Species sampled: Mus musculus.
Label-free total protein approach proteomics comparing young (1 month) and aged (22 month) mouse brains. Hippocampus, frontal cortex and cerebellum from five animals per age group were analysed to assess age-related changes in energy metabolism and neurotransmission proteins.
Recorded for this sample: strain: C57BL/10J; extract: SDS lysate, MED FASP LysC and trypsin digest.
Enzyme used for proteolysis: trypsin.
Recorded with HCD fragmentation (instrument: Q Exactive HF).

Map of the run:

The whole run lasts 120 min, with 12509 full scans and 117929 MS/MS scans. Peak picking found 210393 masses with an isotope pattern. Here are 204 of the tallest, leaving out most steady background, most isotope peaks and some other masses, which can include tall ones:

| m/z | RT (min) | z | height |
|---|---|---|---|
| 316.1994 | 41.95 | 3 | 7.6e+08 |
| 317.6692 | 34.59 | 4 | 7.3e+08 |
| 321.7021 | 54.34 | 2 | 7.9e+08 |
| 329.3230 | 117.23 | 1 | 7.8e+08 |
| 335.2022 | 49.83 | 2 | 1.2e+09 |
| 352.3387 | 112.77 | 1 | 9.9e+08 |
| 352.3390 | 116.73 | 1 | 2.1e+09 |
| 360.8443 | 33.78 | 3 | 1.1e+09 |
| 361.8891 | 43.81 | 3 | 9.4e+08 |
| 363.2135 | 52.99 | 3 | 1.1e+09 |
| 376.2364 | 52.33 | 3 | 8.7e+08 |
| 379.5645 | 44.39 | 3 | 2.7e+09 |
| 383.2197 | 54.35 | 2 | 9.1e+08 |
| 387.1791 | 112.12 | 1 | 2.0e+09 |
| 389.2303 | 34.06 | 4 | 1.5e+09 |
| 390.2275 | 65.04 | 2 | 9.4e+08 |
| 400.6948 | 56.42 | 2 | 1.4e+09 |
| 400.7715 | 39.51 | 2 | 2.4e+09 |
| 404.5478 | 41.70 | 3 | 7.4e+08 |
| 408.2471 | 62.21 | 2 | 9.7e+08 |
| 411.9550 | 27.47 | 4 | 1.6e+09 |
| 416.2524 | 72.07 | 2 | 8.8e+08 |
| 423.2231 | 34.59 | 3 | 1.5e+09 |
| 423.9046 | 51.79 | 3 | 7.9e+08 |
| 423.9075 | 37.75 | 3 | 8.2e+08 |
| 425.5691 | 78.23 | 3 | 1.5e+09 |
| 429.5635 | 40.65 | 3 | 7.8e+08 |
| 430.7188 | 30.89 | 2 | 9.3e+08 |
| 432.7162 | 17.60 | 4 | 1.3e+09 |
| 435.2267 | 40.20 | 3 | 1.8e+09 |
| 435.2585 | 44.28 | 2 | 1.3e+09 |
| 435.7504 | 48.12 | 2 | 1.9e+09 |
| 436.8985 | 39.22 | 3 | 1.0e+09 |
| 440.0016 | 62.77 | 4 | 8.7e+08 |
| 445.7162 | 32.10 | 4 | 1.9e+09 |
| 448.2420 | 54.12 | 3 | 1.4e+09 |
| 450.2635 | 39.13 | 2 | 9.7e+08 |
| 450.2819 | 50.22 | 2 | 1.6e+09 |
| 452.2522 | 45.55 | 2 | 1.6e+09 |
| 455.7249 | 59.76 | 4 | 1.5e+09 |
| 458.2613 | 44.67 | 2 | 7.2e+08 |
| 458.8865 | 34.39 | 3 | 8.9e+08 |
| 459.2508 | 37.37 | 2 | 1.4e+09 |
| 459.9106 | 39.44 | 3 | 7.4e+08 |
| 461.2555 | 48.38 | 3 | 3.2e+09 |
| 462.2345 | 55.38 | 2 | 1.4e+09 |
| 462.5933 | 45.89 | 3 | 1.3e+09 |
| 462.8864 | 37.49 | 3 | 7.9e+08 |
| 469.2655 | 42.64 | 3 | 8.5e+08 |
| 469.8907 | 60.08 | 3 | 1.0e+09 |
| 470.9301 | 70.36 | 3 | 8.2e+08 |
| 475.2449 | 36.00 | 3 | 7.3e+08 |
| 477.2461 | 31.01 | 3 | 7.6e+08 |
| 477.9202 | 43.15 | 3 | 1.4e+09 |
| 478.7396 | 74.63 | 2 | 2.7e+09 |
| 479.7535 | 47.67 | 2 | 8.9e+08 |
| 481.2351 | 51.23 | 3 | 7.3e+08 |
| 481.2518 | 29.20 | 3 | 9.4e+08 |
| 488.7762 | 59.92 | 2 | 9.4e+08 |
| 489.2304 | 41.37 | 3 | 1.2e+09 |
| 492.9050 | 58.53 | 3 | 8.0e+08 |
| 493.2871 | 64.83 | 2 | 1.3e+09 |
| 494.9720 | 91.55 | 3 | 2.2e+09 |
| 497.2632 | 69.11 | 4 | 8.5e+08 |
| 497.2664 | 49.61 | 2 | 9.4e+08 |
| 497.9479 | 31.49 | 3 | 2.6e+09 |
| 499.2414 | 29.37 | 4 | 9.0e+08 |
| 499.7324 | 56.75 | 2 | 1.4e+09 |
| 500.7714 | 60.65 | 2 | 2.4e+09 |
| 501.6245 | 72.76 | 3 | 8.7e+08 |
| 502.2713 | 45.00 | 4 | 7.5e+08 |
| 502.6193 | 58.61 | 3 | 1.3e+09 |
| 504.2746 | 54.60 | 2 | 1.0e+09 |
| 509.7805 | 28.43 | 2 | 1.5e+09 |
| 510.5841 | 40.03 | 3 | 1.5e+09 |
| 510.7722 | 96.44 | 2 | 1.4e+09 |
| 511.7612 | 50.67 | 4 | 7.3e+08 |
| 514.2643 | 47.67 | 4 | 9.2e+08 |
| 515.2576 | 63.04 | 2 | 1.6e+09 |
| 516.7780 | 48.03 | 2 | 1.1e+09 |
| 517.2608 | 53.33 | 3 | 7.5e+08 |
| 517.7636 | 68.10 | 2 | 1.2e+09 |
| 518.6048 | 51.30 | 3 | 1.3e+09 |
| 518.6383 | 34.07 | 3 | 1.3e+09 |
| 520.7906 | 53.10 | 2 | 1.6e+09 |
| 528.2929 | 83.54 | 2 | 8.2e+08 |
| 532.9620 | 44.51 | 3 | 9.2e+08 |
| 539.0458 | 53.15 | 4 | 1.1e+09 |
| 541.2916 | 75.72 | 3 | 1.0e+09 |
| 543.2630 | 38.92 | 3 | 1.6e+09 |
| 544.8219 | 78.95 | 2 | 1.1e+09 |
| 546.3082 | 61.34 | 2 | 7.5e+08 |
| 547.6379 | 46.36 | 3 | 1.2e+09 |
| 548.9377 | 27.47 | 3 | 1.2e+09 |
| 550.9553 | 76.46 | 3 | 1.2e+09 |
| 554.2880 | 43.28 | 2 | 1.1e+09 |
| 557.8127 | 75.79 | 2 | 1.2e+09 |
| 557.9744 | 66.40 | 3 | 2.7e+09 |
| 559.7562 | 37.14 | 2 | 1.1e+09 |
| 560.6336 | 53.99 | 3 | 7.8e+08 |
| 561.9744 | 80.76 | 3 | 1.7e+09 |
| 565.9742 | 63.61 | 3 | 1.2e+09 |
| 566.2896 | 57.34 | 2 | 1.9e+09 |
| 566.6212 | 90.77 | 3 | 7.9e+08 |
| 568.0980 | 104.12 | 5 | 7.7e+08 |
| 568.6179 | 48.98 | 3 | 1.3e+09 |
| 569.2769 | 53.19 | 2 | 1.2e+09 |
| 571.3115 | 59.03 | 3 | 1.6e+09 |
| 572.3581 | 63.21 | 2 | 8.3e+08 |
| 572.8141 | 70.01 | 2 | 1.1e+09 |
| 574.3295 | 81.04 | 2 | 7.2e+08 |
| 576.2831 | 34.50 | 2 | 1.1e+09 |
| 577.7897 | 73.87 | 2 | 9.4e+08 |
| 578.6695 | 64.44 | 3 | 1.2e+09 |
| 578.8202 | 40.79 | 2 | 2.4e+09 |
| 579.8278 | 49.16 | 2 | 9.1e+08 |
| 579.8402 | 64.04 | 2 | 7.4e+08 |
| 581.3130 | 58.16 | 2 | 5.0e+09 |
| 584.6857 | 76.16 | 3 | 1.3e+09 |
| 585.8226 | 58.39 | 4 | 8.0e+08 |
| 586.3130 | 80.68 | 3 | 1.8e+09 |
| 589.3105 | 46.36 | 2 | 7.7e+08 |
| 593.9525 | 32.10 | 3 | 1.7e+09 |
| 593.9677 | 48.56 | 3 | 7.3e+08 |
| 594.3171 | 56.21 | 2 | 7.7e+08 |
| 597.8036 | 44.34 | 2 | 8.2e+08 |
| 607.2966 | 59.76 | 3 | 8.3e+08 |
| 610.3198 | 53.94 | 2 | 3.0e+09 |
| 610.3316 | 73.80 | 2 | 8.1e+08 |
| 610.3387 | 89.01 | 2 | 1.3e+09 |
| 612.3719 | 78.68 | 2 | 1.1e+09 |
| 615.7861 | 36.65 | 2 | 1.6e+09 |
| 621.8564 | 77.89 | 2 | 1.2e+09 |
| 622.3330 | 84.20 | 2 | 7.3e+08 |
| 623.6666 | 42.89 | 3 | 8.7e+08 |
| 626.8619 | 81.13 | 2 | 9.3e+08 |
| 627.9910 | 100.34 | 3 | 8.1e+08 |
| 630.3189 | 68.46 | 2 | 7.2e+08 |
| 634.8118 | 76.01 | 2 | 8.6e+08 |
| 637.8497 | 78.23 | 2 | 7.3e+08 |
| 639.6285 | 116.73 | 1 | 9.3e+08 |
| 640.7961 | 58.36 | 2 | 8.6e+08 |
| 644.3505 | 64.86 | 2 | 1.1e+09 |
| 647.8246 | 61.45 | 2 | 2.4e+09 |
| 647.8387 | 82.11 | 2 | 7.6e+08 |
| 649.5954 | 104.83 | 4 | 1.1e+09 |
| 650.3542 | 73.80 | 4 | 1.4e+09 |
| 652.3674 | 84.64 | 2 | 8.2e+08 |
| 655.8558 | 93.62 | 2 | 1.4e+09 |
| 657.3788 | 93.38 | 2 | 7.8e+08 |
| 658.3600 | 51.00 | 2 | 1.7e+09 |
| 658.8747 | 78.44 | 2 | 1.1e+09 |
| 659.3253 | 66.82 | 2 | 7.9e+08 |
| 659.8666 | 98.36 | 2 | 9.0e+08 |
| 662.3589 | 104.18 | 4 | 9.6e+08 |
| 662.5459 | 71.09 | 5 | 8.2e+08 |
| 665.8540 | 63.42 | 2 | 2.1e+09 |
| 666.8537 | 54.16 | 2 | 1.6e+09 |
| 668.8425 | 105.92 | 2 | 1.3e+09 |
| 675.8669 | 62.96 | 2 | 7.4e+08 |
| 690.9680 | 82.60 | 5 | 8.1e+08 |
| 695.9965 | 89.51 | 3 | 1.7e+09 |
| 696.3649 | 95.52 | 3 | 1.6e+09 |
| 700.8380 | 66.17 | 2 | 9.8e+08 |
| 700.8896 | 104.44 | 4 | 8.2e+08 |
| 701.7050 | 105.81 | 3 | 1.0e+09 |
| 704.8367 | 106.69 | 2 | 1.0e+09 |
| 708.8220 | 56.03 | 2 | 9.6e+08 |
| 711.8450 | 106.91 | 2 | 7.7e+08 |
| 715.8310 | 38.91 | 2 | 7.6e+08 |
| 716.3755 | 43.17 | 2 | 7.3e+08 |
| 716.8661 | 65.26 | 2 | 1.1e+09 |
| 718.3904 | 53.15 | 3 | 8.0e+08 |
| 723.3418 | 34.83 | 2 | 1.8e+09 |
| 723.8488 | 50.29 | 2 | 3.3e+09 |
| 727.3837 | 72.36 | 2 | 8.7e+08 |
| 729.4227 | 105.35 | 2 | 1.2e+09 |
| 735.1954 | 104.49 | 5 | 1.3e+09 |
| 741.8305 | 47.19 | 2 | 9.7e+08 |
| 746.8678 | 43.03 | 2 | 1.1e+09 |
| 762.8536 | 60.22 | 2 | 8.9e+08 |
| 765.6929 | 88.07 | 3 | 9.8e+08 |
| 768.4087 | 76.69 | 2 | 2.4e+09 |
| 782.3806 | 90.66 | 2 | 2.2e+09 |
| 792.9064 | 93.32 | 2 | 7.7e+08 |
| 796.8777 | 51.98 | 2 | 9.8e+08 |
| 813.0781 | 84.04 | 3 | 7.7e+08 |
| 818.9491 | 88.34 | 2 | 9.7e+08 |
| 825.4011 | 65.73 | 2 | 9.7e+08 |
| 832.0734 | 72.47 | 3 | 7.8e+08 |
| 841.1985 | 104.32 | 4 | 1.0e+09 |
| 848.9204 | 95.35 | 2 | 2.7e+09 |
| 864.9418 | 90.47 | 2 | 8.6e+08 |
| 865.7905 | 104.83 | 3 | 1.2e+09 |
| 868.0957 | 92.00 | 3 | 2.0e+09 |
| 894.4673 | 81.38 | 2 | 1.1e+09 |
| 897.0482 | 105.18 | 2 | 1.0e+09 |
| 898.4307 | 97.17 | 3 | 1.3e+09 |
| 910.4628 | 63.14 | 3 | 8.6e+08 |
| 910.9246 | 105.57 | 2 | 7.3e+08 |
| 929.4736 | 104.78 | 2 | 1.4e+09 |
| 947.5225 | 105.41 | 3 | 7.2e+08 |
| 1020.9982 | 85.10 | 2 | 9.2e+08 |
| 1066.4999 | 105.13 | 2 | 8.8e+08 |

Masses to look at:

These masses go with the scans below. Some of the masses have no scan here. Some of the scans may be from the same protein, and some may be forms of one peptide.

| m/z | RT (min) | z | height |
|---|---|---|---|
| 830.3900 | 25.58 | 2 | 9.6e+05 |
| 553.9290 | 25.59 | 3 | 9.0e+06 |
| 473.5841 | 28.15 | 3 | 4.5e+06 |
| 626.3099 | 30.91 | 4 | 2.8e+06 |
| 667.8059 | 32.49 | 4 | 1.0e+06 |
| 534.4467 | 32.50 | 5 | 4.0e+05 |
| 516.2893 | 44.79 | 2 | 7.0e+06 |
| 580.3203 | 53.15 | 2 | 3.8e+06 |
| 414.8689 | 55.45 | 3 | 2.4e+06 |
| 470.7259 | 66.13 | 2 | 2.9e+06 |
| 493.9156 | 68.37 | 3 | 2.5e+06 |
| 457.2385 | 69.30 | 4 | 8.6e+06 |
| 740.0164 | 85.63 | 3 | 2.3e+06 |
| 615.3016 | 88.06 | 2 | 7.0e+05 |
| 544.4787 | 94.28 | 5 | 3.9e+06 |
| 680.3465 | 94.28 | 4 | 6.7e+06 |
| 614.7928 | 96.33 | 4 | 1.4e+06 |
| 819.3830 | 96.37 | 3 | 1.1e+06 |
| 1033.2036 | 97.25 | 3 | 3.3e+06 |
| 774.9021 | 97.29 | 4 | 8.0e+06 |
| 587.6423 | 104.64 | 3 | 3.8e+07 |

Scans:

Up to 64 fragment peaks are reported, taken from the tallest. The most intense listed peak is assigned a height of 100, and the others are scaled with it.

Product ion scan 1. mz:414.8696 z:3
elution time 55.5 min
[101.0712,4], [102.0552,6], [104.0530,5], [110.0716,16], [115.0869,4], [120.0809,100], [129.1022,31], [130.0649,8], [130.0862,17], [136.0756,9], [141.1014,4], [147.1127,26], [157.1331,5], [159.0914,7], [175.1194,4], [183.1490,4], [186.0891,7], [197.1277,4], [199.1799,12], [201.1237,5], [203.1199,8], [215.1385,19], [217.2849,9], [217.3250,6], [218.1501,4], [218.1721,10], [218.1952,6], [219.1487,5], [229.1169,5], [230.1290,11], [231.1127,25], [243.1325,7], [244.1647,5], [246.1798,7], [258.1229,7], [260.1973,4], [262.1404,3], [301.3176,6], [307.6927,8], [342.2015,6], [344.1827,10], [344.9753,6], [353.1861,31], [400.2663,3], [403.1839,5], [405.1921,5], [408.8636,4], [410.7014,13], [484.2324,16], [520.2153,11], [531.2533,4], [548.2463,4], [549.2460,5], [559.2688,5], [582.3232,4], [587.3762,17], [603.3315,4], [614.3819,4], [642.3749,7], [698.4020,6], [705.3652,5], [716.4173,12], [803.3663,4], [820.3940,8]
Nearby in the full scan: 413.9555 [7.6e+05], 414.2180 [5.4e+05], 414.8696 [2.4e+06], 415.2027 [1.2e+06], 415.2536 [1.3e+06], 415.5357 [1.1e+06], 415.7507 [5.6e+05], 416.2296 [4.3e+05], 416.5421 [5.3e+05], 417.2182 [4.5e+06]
Peaks accounted for:
147.1127: y1 +K
705.3652: y5
353.1861: y5++
820.3940: y6 +D
410.7014: y6++
484.2324: y7++ +F
129.1022: y1-H2O
130.0862: y1-NH3
344.1827: y5-H2O++
803.3663: y6-NH3
258.1229: b2-H2O
405.1921: b3-H2O
520.2153: b4-H2O
403.1839: b6-H2O++
101.0712: a1
408.8636: parent-H2O+++
548.2463: int. FDER
102.0552: immonium E
120.0809: immonium F
159.0914: immonium W
Candidates, best first:
- QFFDERWSK [high, 99%]

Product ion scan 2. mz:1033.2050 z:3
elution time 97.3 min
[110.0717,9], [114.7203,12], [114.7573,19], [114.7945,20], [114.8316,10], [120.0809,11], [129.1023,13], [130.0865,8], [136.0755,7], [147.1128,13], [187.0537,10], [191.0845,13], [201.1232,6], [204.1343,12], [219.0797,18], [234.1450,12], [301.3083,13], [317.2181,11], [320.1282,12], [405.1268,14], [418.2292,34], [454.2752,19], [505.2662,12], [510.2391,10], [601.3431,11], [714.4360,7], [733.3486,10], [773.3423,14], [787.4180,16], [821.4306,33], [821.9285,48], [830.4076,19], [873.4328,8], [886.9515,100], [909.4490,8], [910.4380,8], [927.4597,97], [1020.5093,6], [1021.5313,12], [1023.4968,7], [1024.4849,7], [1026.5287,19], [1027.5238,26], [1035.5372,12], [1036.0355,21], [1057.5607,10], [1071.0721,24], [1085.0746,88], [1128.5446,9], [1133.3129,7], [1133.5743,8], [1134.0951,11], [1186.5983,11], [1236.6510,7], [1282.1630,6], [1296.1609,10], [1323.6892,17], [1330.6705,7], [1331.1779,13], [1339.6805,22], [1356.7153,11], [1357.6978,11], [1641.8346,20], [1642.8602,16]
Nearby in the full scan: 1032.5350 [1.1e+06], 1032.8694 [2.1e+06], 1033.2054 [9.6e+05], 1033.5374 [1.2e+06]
Peaks accounted for:
147.1128: y1 +K
234.1450: y2 +S
418.2292: y4 +PS
505.2662: y5 +S
733.3486: y7 +PM
830.4076: y8 +P
927.4597: y9 +P
1026.5287: y10 +V
1236.6510: y12 +PI
1323.6892: y13 +S
886.9515: b16++
1035.5372: b19++ +SPI
1085.0746: b20++ +V
1296.1609: b24++
1339.6805: b25++ +S
129.1023: y1-H2O
130.0865: y1-NH3
909.4490: y9-H2O
910.4380: y9-NH3
1330.6705: b25-H2O++
1331.1779: b25-NH3++
191.0845: int. SM-CO
219.0797: int. SM
510.2391: int. PPPMS
1027.5238: y10 isotope
1036.0355: b19++ isotope
Candidates, best first:
- RREAEALLQSMGLTTDSPIVPPPMSPSSK isolated at M+2 [fairly high, 90%]

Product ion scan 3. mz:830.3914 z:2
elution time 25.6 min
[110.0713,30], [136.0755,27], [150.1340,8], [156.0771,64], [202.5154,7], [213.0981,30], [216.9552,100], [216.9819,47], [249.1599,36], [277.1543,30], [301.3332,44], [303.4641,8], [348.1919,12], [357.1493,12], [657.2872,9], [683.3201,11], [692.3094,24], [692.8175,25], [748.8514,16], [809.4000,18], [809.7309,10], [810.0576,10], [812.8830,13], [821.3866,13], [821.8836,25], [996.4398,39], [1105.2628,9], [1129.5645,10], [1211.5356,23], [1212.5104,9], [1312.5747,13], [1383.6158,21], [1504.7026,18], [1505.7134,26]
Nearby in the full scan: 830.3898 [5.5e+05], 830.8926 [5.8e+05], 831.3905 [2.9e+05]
Peaks accounted for:
156.0771: y1 +H
213.0981: y2 +G
357.1493: y4 +GS
996.4398: y10
1211.5356: y12 +SQ
1312.5747: y13 +T
1383.6158: y14 +A
692.3094: y14++
748.8514: y15++ +L
277.1543: b2 +YL
348.1919: b3 +A
1129.5645: b10
1504.7026: b15
683.3201: y14-H2O++
249.1599: a2
821.3866: parent-H2O++
821.8836: parent-NH3++
110.0713: immonium H
136.0755: immonium Y
692.8175: y14++ isotope
1505.7134: b15 isotope
Candidates, best first:
- YLATSQPRPDSSGSGH [high, 99%]

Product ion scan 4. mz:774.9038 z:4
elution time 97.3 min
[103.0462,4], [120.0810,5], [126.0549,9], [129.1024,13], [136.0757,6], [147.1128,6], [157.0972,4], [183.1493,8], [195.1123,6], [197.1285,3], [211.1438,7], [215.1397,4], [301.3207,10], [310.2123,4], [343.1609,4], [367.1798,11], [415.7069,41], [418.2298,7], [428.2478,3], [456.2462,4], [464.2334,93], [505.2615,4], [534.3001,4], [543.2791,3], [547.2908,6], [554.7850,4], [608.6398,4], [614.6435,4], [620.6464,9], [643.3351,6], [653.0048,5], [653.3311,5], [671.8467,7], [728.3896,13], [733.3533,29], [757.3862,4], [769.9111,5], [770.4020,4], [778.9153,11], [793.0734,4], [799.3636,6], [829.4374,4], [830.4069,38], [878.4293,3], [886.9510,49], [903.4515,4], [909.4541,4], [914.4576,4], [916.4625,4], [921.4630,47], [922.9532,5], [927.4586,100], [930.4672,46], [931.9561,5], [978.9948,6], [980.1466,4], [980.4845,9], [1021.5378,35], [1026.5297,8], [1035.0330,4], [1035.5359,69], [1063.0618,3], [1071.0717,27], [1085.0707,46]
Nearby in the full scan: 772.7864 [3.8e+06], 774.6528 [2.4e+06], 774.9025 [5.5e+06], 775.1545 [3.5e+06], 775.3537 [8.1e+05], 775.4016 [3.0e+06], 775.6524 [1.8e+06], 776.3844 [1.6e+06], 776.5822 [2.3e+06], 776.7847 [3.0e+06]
Peaks accounted for:
147.1128: y1 +K
418.2298: y4 +PSS
505.2615: y5 +S
733.3533: y7 +PM
367.1798: y7++
830.4069: y8 +P
415.7069: y8++
927.4586: y9 +P
464.2334: y9++
1026.5297: y10 +V
534.3001: b9++
643.3351: b11++ +SM
671.8467: b12++ +G
728.3896: b13++ +L
778.9153: b14++ +T
829.4374: b15++ +T
886.9510: b16++ +D
930.4672: b17++ +S
620.6464: b17+++
978.9948: b18++ +P
1035.5359: b19++ +I
1085.0707: b20++ +V
129.1024: y1-H2O
909.4541: y9-H2O
769.9111: b14-H2O++
878.4293: b16-NH3++
921.4630: b17-H2O++
183.1493: int. PI-CO
195.1123: int. PP
197.1285: int. VP
211.1438: int. PI
215.1397: int. LT
310.2123: int. PIV
Candidates, best first:
- RREAEALLQSMGLTTDSPIVPPPMSPSSK isolated at M+1 [high, 99%]

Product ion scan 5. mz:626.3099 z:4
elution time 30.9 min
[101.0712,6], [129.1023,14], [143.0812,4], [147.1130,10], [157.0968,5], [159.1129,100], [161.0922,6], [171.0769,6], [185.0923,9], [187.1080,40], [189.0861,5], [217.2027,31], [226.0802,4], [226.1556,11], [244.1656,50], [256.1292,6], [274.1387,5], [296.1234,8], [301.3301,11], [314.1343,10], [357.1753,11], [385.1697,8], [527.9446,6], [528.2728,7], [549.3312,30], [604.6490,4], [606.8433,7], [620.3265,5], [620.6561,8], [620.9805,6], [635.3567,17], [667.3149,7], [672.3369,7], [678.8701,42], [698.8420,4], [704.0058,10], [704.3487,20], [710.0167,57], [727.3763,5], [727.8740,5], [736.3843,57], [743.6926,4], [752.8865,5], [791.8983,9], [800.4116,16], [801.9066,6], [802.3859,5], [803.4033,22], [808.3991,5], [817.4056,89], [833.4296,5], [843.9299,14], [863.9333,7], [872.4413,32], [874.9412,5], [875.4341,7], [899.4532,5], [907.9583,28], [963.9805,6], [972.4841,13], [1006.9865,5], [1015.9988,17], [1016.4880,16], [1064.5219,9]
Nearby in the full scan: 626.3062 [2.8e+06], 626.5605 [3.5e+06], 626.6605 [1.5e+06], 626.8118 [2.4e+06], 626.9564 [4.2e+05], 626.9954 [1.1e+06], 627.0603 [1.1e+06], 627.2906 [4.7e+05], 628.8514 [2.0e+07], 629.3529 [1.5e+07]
Peaks accounted for:
147.1130: y1 +K
549.3312: y11++
606.8433: y12++ +D
635.3567: y13++ +G
678.8701: y14++ +S
736.3843: y15++ +D
800.4116: y16++ +Q
843.9299: y17++ +S
872.4413: y18++ +G
907.9583: y19++ +A
972.4841: y20++ +E
1015.9988: y21++ +S
1064.5219: y22++ +P
710.0167: y22+++
187.1080: b2 +SV
274.1387: b3 +S
129.1023: y1-H2O
727.3763: y15-H2O++
727.8740: y15-NH3++
791.8983: y16-NH3++
863.9333: y18-NH3++
899.4532: y19-NH3++
1006.9865: y21-H2O++
256.1292: b3-H2O
357.1753: b4-H2O
159.1129: a2
157.0968: int. VG
161.0922: int. ST-CO
171.0769: int. ST-H2O
185.0923: int. PS
189.0861: int. ST
296.1234: int. PSE-H2O
314.1343: int. PSE
385.1697: int. PSEA
101.0712: immonium Q
Candidates, best first:
- SVSTPSEAGSQDSGDGAVGSRRGPIK [fairly high, 95%]

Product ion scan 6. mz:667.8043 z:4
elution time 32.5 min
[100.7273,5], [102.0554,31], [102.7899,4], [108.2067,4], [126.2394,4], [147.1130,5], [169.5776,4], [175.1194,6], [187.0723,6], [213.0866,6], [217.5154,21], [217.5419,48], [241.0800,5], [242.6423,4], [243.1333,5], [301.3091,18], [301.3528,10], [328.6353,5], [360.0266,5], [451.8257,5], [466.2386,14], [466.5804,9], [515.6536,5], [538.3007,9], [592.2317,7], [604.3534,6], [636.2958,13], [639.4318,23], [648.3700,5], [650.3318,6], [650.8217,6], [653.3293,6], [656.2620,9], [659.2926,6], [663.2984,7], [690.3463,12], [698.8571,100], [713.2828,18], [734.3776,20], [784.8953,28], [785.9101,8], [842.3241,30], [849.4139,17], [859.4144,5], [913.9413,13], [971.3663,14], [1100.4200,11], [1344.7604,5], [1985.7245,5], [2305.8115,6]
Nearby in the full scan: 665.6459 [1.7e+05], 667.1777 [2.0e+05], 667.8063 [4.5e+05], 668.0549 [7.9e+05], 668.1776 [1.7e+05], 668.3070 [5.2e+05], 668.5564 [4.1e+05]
Peaks accounted for:
175.1194: y1 +R
538.3007: y4 +SLY
653.3293: y5 +D
650.3318: y11++
698.8571: y12++ +P
466.2386: y12+++
734.3776: y13++ +A
784.8953: y14++ +T
849.4139: y15++ +E
913.9413: y16++ +E
656.2620: b6
328.6353: b6++
713.2828: b7 +G
842.3241: b8 +E
971.3663: b9 +E
1100.4200: b10 +E
636.2958: y5-NH3
690.3463: y12-NH3++
592.2317: b11-H2O++
663.2984: parent-H2O++++
187.0723: int. GE
213.0866: int. PD
102.0554: immonium E
Candidates, best first:
- RGPDDDGEEETAPGPRQAHDSLYR [fairly high, 90%]

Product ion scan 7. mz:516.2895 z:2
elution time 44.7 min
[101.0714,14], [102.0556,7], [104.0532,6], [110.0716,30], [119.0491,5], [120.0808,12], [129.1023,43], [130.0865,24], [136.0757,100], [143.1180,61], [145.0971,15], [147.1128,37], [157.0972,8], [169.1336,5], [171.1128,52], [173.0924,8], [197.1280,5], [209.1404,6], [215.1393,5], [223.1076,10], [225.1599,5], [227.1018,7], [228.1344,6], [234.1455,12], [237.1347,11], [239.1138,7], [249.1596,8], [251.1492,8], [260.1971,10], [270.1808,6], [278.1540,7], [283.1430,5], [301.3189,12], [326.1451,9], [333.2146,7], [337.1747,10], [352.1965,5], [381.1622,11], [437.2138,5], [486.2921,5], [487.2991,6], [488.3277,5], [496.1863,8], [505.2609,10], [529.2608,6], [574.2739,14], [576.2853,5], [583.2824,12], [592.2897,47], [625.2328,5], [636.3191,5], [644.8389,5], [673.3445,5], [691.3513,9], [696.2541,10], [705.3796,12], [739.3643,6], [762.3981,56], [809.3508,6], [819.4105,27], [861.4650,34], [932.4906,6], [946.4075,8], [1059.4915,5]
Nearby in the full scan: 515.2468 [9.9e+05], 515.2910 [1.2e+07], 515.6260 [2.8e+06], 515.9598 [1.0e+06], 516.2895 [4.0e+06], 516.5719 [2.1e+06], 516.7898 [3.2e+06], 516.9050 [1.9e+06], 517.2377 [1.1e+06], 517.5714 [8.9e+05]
Peaks accounted for:
147.1128: y1 +K
234.1455: y2 +S
333.2146: y3 +V
505.2609: y5 +GD
592.2897: y6 +S
705.3796: y7 +L
762.3981: y8 +G
861.4650: y9 +V
171.1128: b2 +AV
270.1808: b3 +V
129.1023: y1-H2O
130.0865: y1-NH3
143.1180: a2
157.0972: int. VG
Candidates, best first:
- AVVGLSGDVSK [high, 99%]
Another precursor seems to contribute: YSTHLHLAEDCMK, charge 3, m/z 516.57; its peaks: y2 278.1540, y3 381.1622, y4 496.1863, y5 625.2328, y7 809.3508, y8 946.4075, y9 1059.4915

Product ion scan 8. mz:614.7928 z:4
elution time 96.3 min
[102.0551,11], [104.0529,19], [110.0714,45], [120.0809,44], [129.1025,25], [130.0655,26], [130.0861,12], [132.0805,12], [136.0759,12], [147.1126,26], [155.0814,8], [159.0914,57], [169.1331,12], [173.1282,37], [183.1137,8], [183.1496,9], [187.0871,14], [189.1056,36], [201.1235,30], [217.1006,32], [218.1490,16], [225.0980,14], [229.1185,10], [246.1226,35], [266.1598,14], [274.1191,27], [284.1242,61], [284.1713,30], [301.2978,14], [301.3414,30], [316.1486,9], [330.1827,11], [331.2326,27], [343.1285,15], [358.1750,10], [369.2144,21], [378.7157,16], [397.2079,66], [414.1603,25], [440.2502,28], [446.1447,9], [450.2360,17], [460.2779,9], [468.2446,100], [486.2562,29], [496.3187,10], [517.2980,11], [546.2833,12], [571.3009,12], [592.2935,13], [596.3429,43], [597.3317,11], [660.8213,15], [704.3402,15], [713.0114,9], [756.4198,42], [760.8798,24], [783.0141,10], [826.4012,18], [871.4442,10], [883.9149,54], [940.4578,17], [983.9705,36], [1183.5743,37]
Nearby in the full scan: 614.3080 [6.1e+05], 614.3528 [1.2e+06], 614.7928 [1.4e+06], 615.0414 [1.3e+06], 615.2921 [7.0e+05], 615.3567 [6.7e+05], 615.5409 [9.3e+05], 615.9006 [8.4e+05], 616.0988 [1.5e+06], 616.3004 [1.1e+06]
Peaks accounted for:
147.1126: y1 +K
284.1713: y2 +H
496.3187: y4 +LV
1183.5743: y10
592.2935: y10++
660.8213: y11++ +H
704.3402: y12++ +S
760.8798: y13++ +L
826.4012: y14++ +M
883.9149: y15++ +D
940.4578: y16++ +L
983.9705: y17++ +S
217.1006: b2 +IC
129.1025: y1-H2O
130.0861: y1-NH3
266.1598: y2-H2O
189.1056: a2
316.1486: int. SLD
102.0551: immonium E
104.0529: immonium M
110.0714: immonium H
159.0914: immonium W
Candidates, best first:
- ICSWSLDMLSHPQDSMELVHK [high, 99%]

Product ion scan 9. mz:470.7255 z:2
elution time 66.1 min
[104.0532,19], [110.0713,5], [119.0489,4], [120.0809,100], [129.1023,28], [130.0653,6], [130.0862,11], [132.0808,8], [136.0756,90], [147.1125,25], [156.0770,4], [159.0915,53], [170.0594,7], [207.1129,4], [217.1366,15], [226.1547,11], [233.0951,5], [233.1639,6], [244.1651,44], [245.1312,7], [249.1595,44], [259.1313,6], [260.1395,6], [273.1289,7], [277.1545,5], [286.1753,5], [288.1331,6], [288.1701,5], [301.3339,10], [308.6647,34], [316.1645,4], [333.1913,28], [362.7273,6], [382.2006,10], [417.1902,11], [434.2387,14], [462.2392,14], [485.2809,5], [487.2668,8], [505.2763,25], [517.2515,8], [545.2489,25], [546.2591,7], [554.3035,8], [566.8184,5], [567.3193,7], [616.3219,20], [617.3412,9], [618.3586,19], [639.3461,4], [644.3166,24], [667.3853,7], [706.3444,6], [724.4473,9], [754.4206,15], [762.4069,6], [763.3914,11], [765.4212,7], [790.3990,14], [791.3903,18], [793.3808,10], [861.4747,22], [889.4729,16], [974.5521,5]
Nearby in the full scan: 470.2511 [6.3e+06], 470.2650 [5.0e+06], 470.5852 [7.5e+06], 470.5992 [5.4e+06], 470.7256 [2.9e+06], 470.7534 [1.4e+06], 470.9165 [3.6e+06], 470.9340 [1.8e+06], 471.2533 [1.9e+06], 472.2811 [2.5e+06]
Peaks accounted for:
147.1125: y1 +K
706.3444: y6
793.3808: y7 +S
129.1023: y1-H2O
130.0862: y1-NH3
207.1129: a2
120.0809: immonium F
Candidates, best first:
- FSCLDLDK [fairly high, 90%]

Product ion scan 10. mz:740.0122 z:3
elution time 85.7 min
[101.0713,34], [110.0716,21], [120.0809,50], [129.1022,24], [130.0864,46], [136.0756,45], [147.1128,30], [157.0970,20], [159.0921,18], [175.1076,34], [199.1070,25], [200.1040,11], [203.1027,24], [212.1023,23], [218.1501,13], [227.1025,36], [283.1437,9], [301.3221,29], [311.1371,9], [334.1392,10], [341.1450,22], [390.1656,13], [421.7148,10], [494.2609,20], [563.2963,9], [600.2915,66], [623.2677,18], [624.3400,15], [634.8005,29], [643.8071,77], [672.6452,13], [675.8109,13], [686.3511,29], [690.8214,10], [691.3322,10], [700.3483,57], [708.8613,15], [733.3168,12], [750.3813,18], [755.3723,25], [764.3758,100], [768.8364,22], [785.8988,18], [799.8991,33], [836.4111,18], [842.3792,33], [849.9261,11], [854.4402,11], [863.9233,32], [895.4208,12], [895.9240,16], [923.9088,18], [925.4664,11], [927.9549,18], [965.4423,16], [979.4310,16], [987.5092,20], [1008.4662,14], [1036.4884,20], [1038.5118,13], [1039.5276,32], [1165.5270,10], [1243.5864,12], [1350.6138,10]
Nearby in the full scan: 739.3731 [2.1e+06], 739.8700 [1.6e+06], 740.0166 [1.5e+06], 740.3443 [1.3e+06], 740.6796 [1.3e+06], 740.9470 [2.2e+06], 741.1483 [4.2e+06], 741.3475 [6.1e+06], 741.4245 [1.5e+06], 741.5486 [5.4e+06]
Peaks accounted for:
147.1128: y1 +K
218.1501: y2 +A
624.3400: y6
755.3723: y7 +M
854.4402: y8 +V
925.4664: y9 +A
1243.5864: y12 +CQS
690.8214: y13++ +H
895.4208: y16++ +YVF
1008.4662: y18++ +PE
672.6452: y18+++
203.1027: b2 +TT
691.3322: b6
129.1022: y1-H2O
130.0864: y1-NH3
175.1076: a2
390.1656: int. PEY
101.0713: immonium Q
110.0716: immonium H
120.0809: immonium F
136.0756: immonium Y
895.9240: y16++ isotope
Candidates, best first:
- TTPEYVFHCQSAVMSATFAK [high, 99%]

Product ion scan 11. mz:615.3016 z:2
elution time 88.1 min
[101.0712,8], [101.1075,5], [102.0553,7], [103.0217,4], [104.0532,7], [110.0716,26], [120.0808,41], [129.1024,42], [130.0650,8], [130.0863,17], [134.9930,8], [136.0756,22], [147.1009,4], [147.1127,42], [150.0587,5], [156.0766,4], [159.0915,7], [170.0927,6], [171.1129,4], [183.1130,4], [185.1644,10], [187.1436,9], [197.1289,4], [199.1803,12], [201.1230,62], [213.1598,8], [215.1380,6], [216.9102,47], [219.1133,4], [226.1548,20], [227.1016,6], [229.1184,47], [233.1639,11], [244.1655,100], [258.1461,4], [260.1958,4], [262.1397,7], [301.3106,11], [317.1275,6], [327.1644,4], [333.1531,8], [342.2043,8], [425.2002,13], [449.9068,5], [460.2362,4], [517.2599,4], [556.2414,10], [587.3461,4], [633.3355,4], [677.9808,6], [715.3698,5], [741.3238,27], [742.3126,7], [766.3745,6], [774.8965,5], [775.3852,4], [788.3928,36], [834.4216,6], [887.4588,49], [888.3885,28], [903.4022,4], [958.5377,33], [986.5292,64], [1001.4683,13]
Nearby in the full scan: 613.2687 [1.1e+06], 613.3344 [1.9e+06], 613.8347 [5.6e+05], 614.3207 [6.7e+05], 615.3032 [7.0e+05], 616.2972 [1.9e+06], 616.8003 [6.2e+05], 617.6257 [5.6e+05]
Peaks accounted for:
147.1127: y1 +K
262.1397: y2 +D
425.2002: y3 +Y
556.2414: y4 +M
741.3238: y6 +GQ
888.3885: y7 +F
1001.4683: y8 +L
229.1184: b2 +DL
342.2043: b3 +L
129.1024: y1-H2O
130.0863: y1-NH3
201.1230: a2
317.1275: int. GQM
333.1531: int. FGQ
101.0712: immonium Q
101.1075: immonium K
104.0532: immonium M
120.0808: immonium F
136.0756: immonium Y
Candidates, best first:
- DLLFGQMYDK [fairly high, 90%]

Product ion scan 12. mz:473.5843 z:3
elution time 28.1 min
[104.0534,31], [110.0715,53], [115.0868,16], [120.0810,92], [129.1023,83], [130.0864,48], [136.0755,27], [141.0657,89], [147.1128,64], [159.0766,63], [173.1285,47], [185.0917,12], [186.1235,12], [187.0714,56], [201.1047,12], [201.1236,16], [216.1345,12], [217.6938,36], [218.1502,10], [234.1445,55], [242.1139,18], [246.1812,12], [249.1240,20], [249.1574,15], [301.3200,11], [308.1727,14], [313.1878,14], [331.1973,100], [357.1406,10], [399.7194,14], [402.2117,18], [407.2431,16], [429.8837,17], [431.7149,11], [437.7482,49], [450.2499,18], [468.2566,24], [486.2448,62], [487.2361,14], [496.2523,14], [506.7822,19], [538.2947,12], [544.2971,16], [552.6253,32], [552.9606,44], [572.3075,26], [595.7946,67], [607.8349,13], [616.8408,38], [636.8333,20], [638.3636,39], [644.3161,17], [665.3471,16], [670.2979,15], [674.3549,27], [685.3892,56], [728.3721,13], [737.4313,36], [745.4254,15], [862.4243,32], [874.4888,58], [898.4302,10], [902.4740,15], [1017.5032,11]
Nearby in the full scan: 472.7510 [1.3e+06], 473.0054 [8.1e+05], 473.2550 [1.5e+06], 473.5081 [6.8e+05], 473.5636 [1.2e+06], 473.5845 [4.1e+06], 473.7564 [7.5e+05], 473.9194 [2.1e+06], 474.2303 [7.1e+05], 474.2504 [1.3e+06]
Peaks accounted for: no ion series assigned
Candidates, best first: none found

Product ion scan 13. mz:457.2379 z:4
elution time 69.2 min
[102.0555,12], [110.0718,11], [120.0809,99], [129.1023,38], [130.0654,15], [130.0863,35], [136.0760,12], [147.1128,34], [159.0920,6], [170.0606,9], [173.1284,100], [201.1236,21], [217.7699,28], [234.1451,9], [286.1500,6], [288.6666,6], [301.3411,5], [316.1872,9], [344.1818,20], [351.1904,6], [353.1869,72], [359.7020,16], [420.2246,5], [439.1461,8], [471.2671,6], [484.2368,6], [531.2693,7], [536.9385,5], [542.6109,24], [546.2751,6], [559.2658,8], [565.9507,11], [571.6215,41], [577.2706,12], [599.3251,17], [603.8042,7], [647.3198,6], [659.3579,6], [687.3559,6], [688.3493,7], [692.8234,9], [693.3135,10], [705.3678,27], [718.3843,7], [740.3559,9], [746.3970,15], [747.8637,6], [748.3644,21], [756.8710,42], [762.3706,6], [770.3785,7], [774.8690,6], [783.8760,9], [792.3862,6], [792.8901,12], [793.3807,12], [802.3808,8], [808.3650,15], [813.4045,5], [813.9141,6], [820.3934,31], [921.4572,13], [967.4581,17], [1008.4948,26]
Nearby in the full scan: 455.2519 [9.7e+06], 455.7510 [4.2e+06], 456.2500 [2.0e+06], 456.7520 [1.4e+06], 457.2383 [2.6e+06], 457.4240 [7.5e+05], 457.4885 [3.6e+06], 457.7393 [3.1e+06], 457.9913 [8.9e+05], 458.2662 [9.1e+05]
Relative to scan 1, this peptide measures about 583.34 Da heavier. The peaks in common include that scan's y1, y5, y5++, y6 and y7++.
Peaks accounted for:
147.1128: y1 +K
234.1451: y2 +S
420.2246: y3 +W
288.6666: y4++ +R
705.3678: y5 +E
353.1869: y5++
820.3934: y6 +D
967.4581: y7 +F
484.2368: y7++
756.8710: y11++
542.6109: y12+++ +L
571.6215: y13+++ +S
201.1236: b2 +LS
129.1023: y1-H2O
130.0863: y1-NH3
687.3559: y5-H2O
344.1818: y5-H2O++
802.3808: y6-H2O
747.8637: y11-H2O++
748.3644: y11-NH3++
173.1284: a2
286.1500: int. ER
471.2671: int. SLNR
546.2751: int. NRQF
559.2658: int. ERWS
102.0555: immonium E
120.0809: immonium F
159.0920: immonium W
Candidates, best first:
- LSLNRQFFDERWSK [high, 99%]

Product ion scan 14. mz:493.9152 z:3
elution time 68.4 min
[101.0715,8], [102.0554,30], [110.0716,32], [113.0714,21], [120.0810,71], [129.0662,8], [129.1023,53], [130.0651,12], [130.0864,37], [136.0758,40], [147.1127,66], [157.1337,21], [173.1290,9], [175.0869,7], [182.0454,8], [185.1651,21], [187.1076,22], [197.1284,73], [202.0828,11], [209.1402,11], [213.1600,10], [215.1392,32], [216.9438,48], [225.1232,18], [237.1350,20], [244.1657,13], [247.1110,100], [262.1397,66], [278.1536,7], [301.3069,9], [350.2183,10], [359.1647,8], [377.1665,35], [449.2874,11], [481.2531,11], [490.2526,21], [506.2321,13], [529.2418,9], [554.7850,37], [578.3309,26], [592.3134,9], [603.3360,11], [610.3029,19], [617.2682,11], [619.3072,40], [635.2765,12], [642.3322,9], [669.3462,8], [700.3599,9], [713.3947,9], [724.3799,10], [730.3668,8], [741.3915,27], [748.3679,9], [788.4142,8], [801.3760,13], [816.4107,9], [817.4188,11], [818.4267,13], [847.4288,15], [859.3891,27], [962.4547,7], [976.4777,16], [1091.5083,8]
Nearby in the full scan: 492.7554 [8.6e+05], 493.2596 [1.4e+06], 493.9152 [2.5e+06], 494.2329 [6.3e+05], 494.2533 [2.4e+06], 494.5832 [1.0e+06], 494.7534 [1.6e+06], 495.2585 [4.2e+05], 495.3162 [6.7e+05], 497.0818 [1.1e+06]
Peaks accounted for:
147.1127: y1 +K
262.1397: y2 +D
377.1665: y3 +D
490.2526: y4 +I
603.3360: y5 +L
481.2531: y8++ +RSD
554.7850: y9++ +F
619.3072: y10++ +E
129.1023: y1-H2O
130.0864: y1-NH3
610.3029: y10-H2O++
225.1232: b2-H2O
859.3891: b7-H2O
102.0554: a1
215.1392: a2
359.1647: int. RSD
506.2321: int. FRSD
120.0810: immonium F
Candidates, best first:
- ELEFRSDLIDDK [high, 99%]

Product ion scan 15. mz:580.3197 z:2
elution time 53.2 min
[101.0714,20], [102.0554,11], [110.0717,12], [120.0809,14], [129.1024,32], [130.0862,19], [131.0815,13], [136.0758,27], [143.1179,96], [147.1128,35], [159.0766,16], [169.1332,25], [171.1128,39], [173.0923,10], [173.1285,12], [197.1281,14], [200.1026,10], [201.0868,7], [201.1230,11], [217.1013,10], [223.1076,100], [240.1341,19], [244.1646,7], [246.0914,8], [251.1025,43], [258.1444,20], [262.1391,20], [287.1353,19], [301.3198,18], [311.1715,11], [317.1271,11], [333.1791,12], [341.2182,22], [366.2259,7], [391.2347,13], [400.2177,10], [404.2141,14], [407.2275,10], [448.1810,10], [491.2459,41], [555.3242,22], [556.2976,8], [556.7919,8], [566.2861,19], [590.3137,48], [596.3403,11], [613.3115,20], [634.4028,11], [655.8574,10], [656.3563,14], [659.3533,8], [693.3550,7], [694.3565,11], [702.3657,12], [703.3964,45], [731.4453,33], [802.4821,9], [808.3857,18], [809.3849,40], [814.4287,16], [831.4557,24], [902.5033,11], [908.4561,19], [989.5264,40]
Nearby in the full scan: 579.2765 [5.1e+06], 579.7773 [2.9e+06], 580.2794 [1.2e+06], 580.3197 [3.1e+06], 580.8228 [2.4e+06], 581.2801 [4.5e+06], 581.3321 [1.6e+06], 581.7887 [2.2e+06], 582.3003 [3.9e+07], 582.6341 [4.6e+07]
Peaks accounted for:
147.1128: y1 +K
262.1391: y2 +D
333.1791: y3 +A
404.2141: y4 +A
491.2459: y5 +S
590.3137: y6 +V
703.3964: y7 +I
831.4557: y8 +Q
989.5264: y10 +SA
171.1128: b2 +GI
258.1444: b3 +S
129.1024: y1-H2O
130.0862: y1-NH3
814.4287: y8-NH3
407.2275: y8-H2O++
240.1341: b3-H2O
311.1715: b4-H2O
143.1179: a2
287.1353: int. SAQ
341.2182: int. QIV
400.2177: int. ISAQ
101.0714: immonium Q
Candidates, best first:
- GISAQIVSAADK [high, 99%]

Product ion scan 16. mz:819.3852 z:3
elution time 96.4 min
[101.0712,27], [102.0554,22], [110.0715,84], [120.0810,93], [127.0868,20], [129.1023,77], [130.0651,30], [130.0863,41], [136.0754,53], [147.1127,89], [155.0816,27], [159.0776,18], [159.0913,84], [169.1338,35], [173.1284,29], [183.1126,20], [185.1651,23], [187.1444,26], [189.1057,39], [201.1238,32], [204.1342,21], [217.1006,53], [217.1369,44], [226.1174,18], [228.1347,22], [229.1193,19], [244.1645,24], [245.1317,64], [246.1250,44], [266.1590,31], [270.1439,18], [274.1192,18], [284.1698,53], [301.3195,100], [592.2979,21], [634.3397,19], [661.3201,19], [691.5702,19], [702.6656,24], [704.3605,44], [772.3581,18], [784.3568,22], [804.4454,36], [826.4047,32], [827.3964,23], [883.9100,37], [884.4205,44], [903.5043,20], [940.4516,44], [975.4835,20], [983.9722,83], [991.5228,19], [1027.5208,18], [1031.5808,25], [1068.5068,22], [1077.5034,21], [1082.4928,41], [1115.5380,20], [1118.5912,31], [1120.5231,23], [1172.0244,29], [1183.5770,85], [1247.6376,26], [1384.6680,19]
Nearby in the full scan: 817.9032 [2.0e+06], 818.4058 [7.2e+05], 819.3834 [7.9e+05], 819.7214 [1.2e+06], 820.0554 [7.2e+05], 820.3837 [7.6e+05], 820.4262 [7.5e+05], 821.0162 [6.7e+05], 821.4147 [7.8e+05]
The same neutral mass as scan 8, at another charge and at about the same time. The peaks in common include that scan's y1, y2, y10, y10++, y14++, y15++, y16++ and y17++.
Peaks accounted for:
147.1127: y1 +K
284.1698: y2 +H
1183.5770: y10
592.2979: y10++
826.4047: y14++
883.9100: y15++ +D
940.4516: y16++ +L
983.9722: y17++ +S
1120.5231: y19++ +SW
1172.0244: y20++ +C
217.1006: b2 +IC
129.1023: y1-H2O
130.0863: y1-NH3
266.1590: y2-H2O
1068.5068: y9-H2O
189.1057: a2
101.0712: immonium Q
102.0554: immonium E
110.0715: immonium H
159.0913: immonium W
Candidates, best first:
- ICSWSLDMLSHPQDSMELVHK [fairly high, 90%]

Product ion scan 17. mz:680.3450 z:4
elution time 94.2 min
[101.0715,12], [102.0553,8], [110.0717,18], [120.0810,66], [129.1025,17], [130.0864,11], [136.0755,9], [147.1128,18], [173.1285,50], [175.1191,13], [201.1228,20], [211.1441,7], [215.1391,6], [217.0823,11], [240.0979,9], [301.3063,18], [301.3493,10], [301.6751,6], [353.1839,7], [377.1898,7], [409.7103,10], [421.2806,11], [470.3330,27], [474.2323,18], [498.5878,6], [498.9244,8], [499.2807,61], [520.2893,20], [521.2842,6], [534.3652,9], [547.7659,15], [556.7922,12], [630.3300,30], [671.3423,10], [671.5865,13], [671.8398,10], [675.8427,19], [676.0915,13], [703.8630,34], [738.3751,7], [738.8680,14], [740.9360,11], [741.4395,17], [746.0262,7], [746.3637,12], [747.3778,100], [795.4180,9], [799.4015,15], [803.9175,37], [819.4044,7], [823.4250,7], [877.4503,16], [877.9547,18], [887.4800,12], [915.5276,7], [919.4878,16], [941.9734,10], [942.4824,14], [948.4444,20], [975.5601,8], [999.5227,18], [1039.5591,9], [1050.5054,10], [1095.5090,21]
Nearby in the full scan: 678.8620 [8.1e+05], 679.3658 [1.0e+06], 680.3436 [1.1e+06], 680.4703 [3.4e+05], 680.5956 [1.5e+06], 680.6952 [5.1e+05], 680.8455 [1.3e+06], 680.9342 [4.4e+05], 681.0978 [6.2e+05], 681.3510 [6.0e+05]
Peaks accounted for:
175.1191: y1 +R
499.2807: y8++
556.7922: y9++ +D
630.3300: y10++ +F
703.8630: y11++ +F
747.3778: y12++ +S
498.5878: y12+++
803.9175: y13++ +L
877.4503: y14++ +F
941.9734: y15++ +E
671.3423: y16+++ +E
746.0262: y18+++ +HS
738.3751: y12-H2O++
738.8680: y12-NH3++
795.4180: y13-NH3++
240.0979: b2-NH3
353.1839: b3-NH3
301.6751: b5-H2O++
819.4044: b7-NH3
409.7103: b7-H2O++
948.4444: b8-NH3
474.2323: b8-H2O++
1095.5090: b9-NH3
547.7659: b9-H2O++
101.0715: a1
675.8427: parent-H2O++++
676.0915: parent-NH3++++
173.1285: int. LS-CO
201.1228: int. LS
217.0823: int. SE
102.0553: immonium E
110.0717: immonium H
120.0810: immonium F
498.9244: y12+++ isotope
746.3637: y18+++ isotope
877.9547: y14++ isotope
942.4824: y15++ isotope
Candidates, best first:
- QQILHSEEFLSFFDHSTRIVER [high, 99%]

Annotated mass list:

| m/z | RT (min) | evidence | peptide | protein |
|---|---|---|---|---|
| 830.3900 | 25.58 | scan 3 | YLATSQPRPDSSGSGH | Ttyh3 |
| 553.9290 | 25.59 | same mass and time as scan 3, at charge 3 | YLATSQPRPDSSGSGH | Ttyh3 |
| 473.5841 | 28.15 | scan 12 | unlabelled | - |
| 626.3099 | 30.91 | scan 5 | SVSTPSEAGSQDSGDGAVGSRRGPIK | Dync1i2 |
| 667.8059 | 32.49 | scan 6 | RGPDDDGEEETAPGPRQAHDSLYR | Ttyh3 |
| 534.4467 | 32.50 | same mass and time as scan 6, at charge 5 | RGPDDDGEEETAPGPRQAHDSLYR | Ttyh3 |
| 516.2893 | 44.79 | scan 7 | AVVGLSGDVSK | Vps8 |
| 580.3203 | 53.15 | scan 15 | GISAQIVSAADK | Vps8 |
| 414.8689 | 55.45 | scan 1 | QFFDERWSK | Dync1i2 |
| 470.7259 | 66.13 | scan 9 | FSCLDLDK | Vps8 |
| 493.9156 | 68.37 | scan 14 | ELEFRSDLIDDK | Vps8 |
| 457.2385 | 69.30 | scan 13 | LSLNRQFFDERWSK | Dync1i2 |
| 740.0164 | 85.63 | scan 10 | TTPEYVFHCQSAVMSATFAK | Dync1i2 |
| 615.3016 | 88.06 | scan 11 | DLLFGQMYDK | Vps8 |
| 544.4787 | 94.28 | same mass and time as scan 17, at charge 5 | QQILHSEEFLSFFDHSTRIVER | Dync1i2 |
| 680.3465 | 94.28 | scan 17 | QQILHSEEFLSFFDHSTRIVER | Dync1i2 |
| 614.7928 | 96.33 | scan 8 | ICSWSLDMLSHPQDSMELVHK | Dync1i2 |
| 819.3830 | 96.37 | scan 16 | ICSWSLDMLSHPQDSMELVHK | Dync1i2 |
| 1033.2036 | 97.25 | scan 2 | RREAEALLQSMGLTTDSPIVPPPMSPSSK isolated at M+2 | Dync1i2 |
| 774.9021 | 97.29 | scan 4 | RREAEALLQSMGLTTDSPIVPPPMSPSSK isolated at M+1 | Dync1i2 |
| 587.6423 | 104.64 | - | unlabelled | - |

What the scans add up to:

- Scans 1, 2, 4, 5, 8, 10, 13, 16 and 17: 7 peptides of Cytoplasmic dynein 1 intermediate chain 2 (Dync1i2, O88487). These scans cover residues 57-111, 188-209, 239-252, 297-316 and 381-401 of its 612 residues.
- Scans 3 and 6: 2 peptides of Protein tweety homolog 3 (Ttyh3, Q6P5F7). These scans cover residues 417-440 and 509-524 of its 524 residues.
- Scans 7, 9, 11, 14 and 15: 5 peptides of Vacuolar protein sorting-associated protein 8 homolog (Vps8, Q0P5W1). These scans cover residues 36-55, 140-151, 528-538 and 593-602 of its 1427 residues.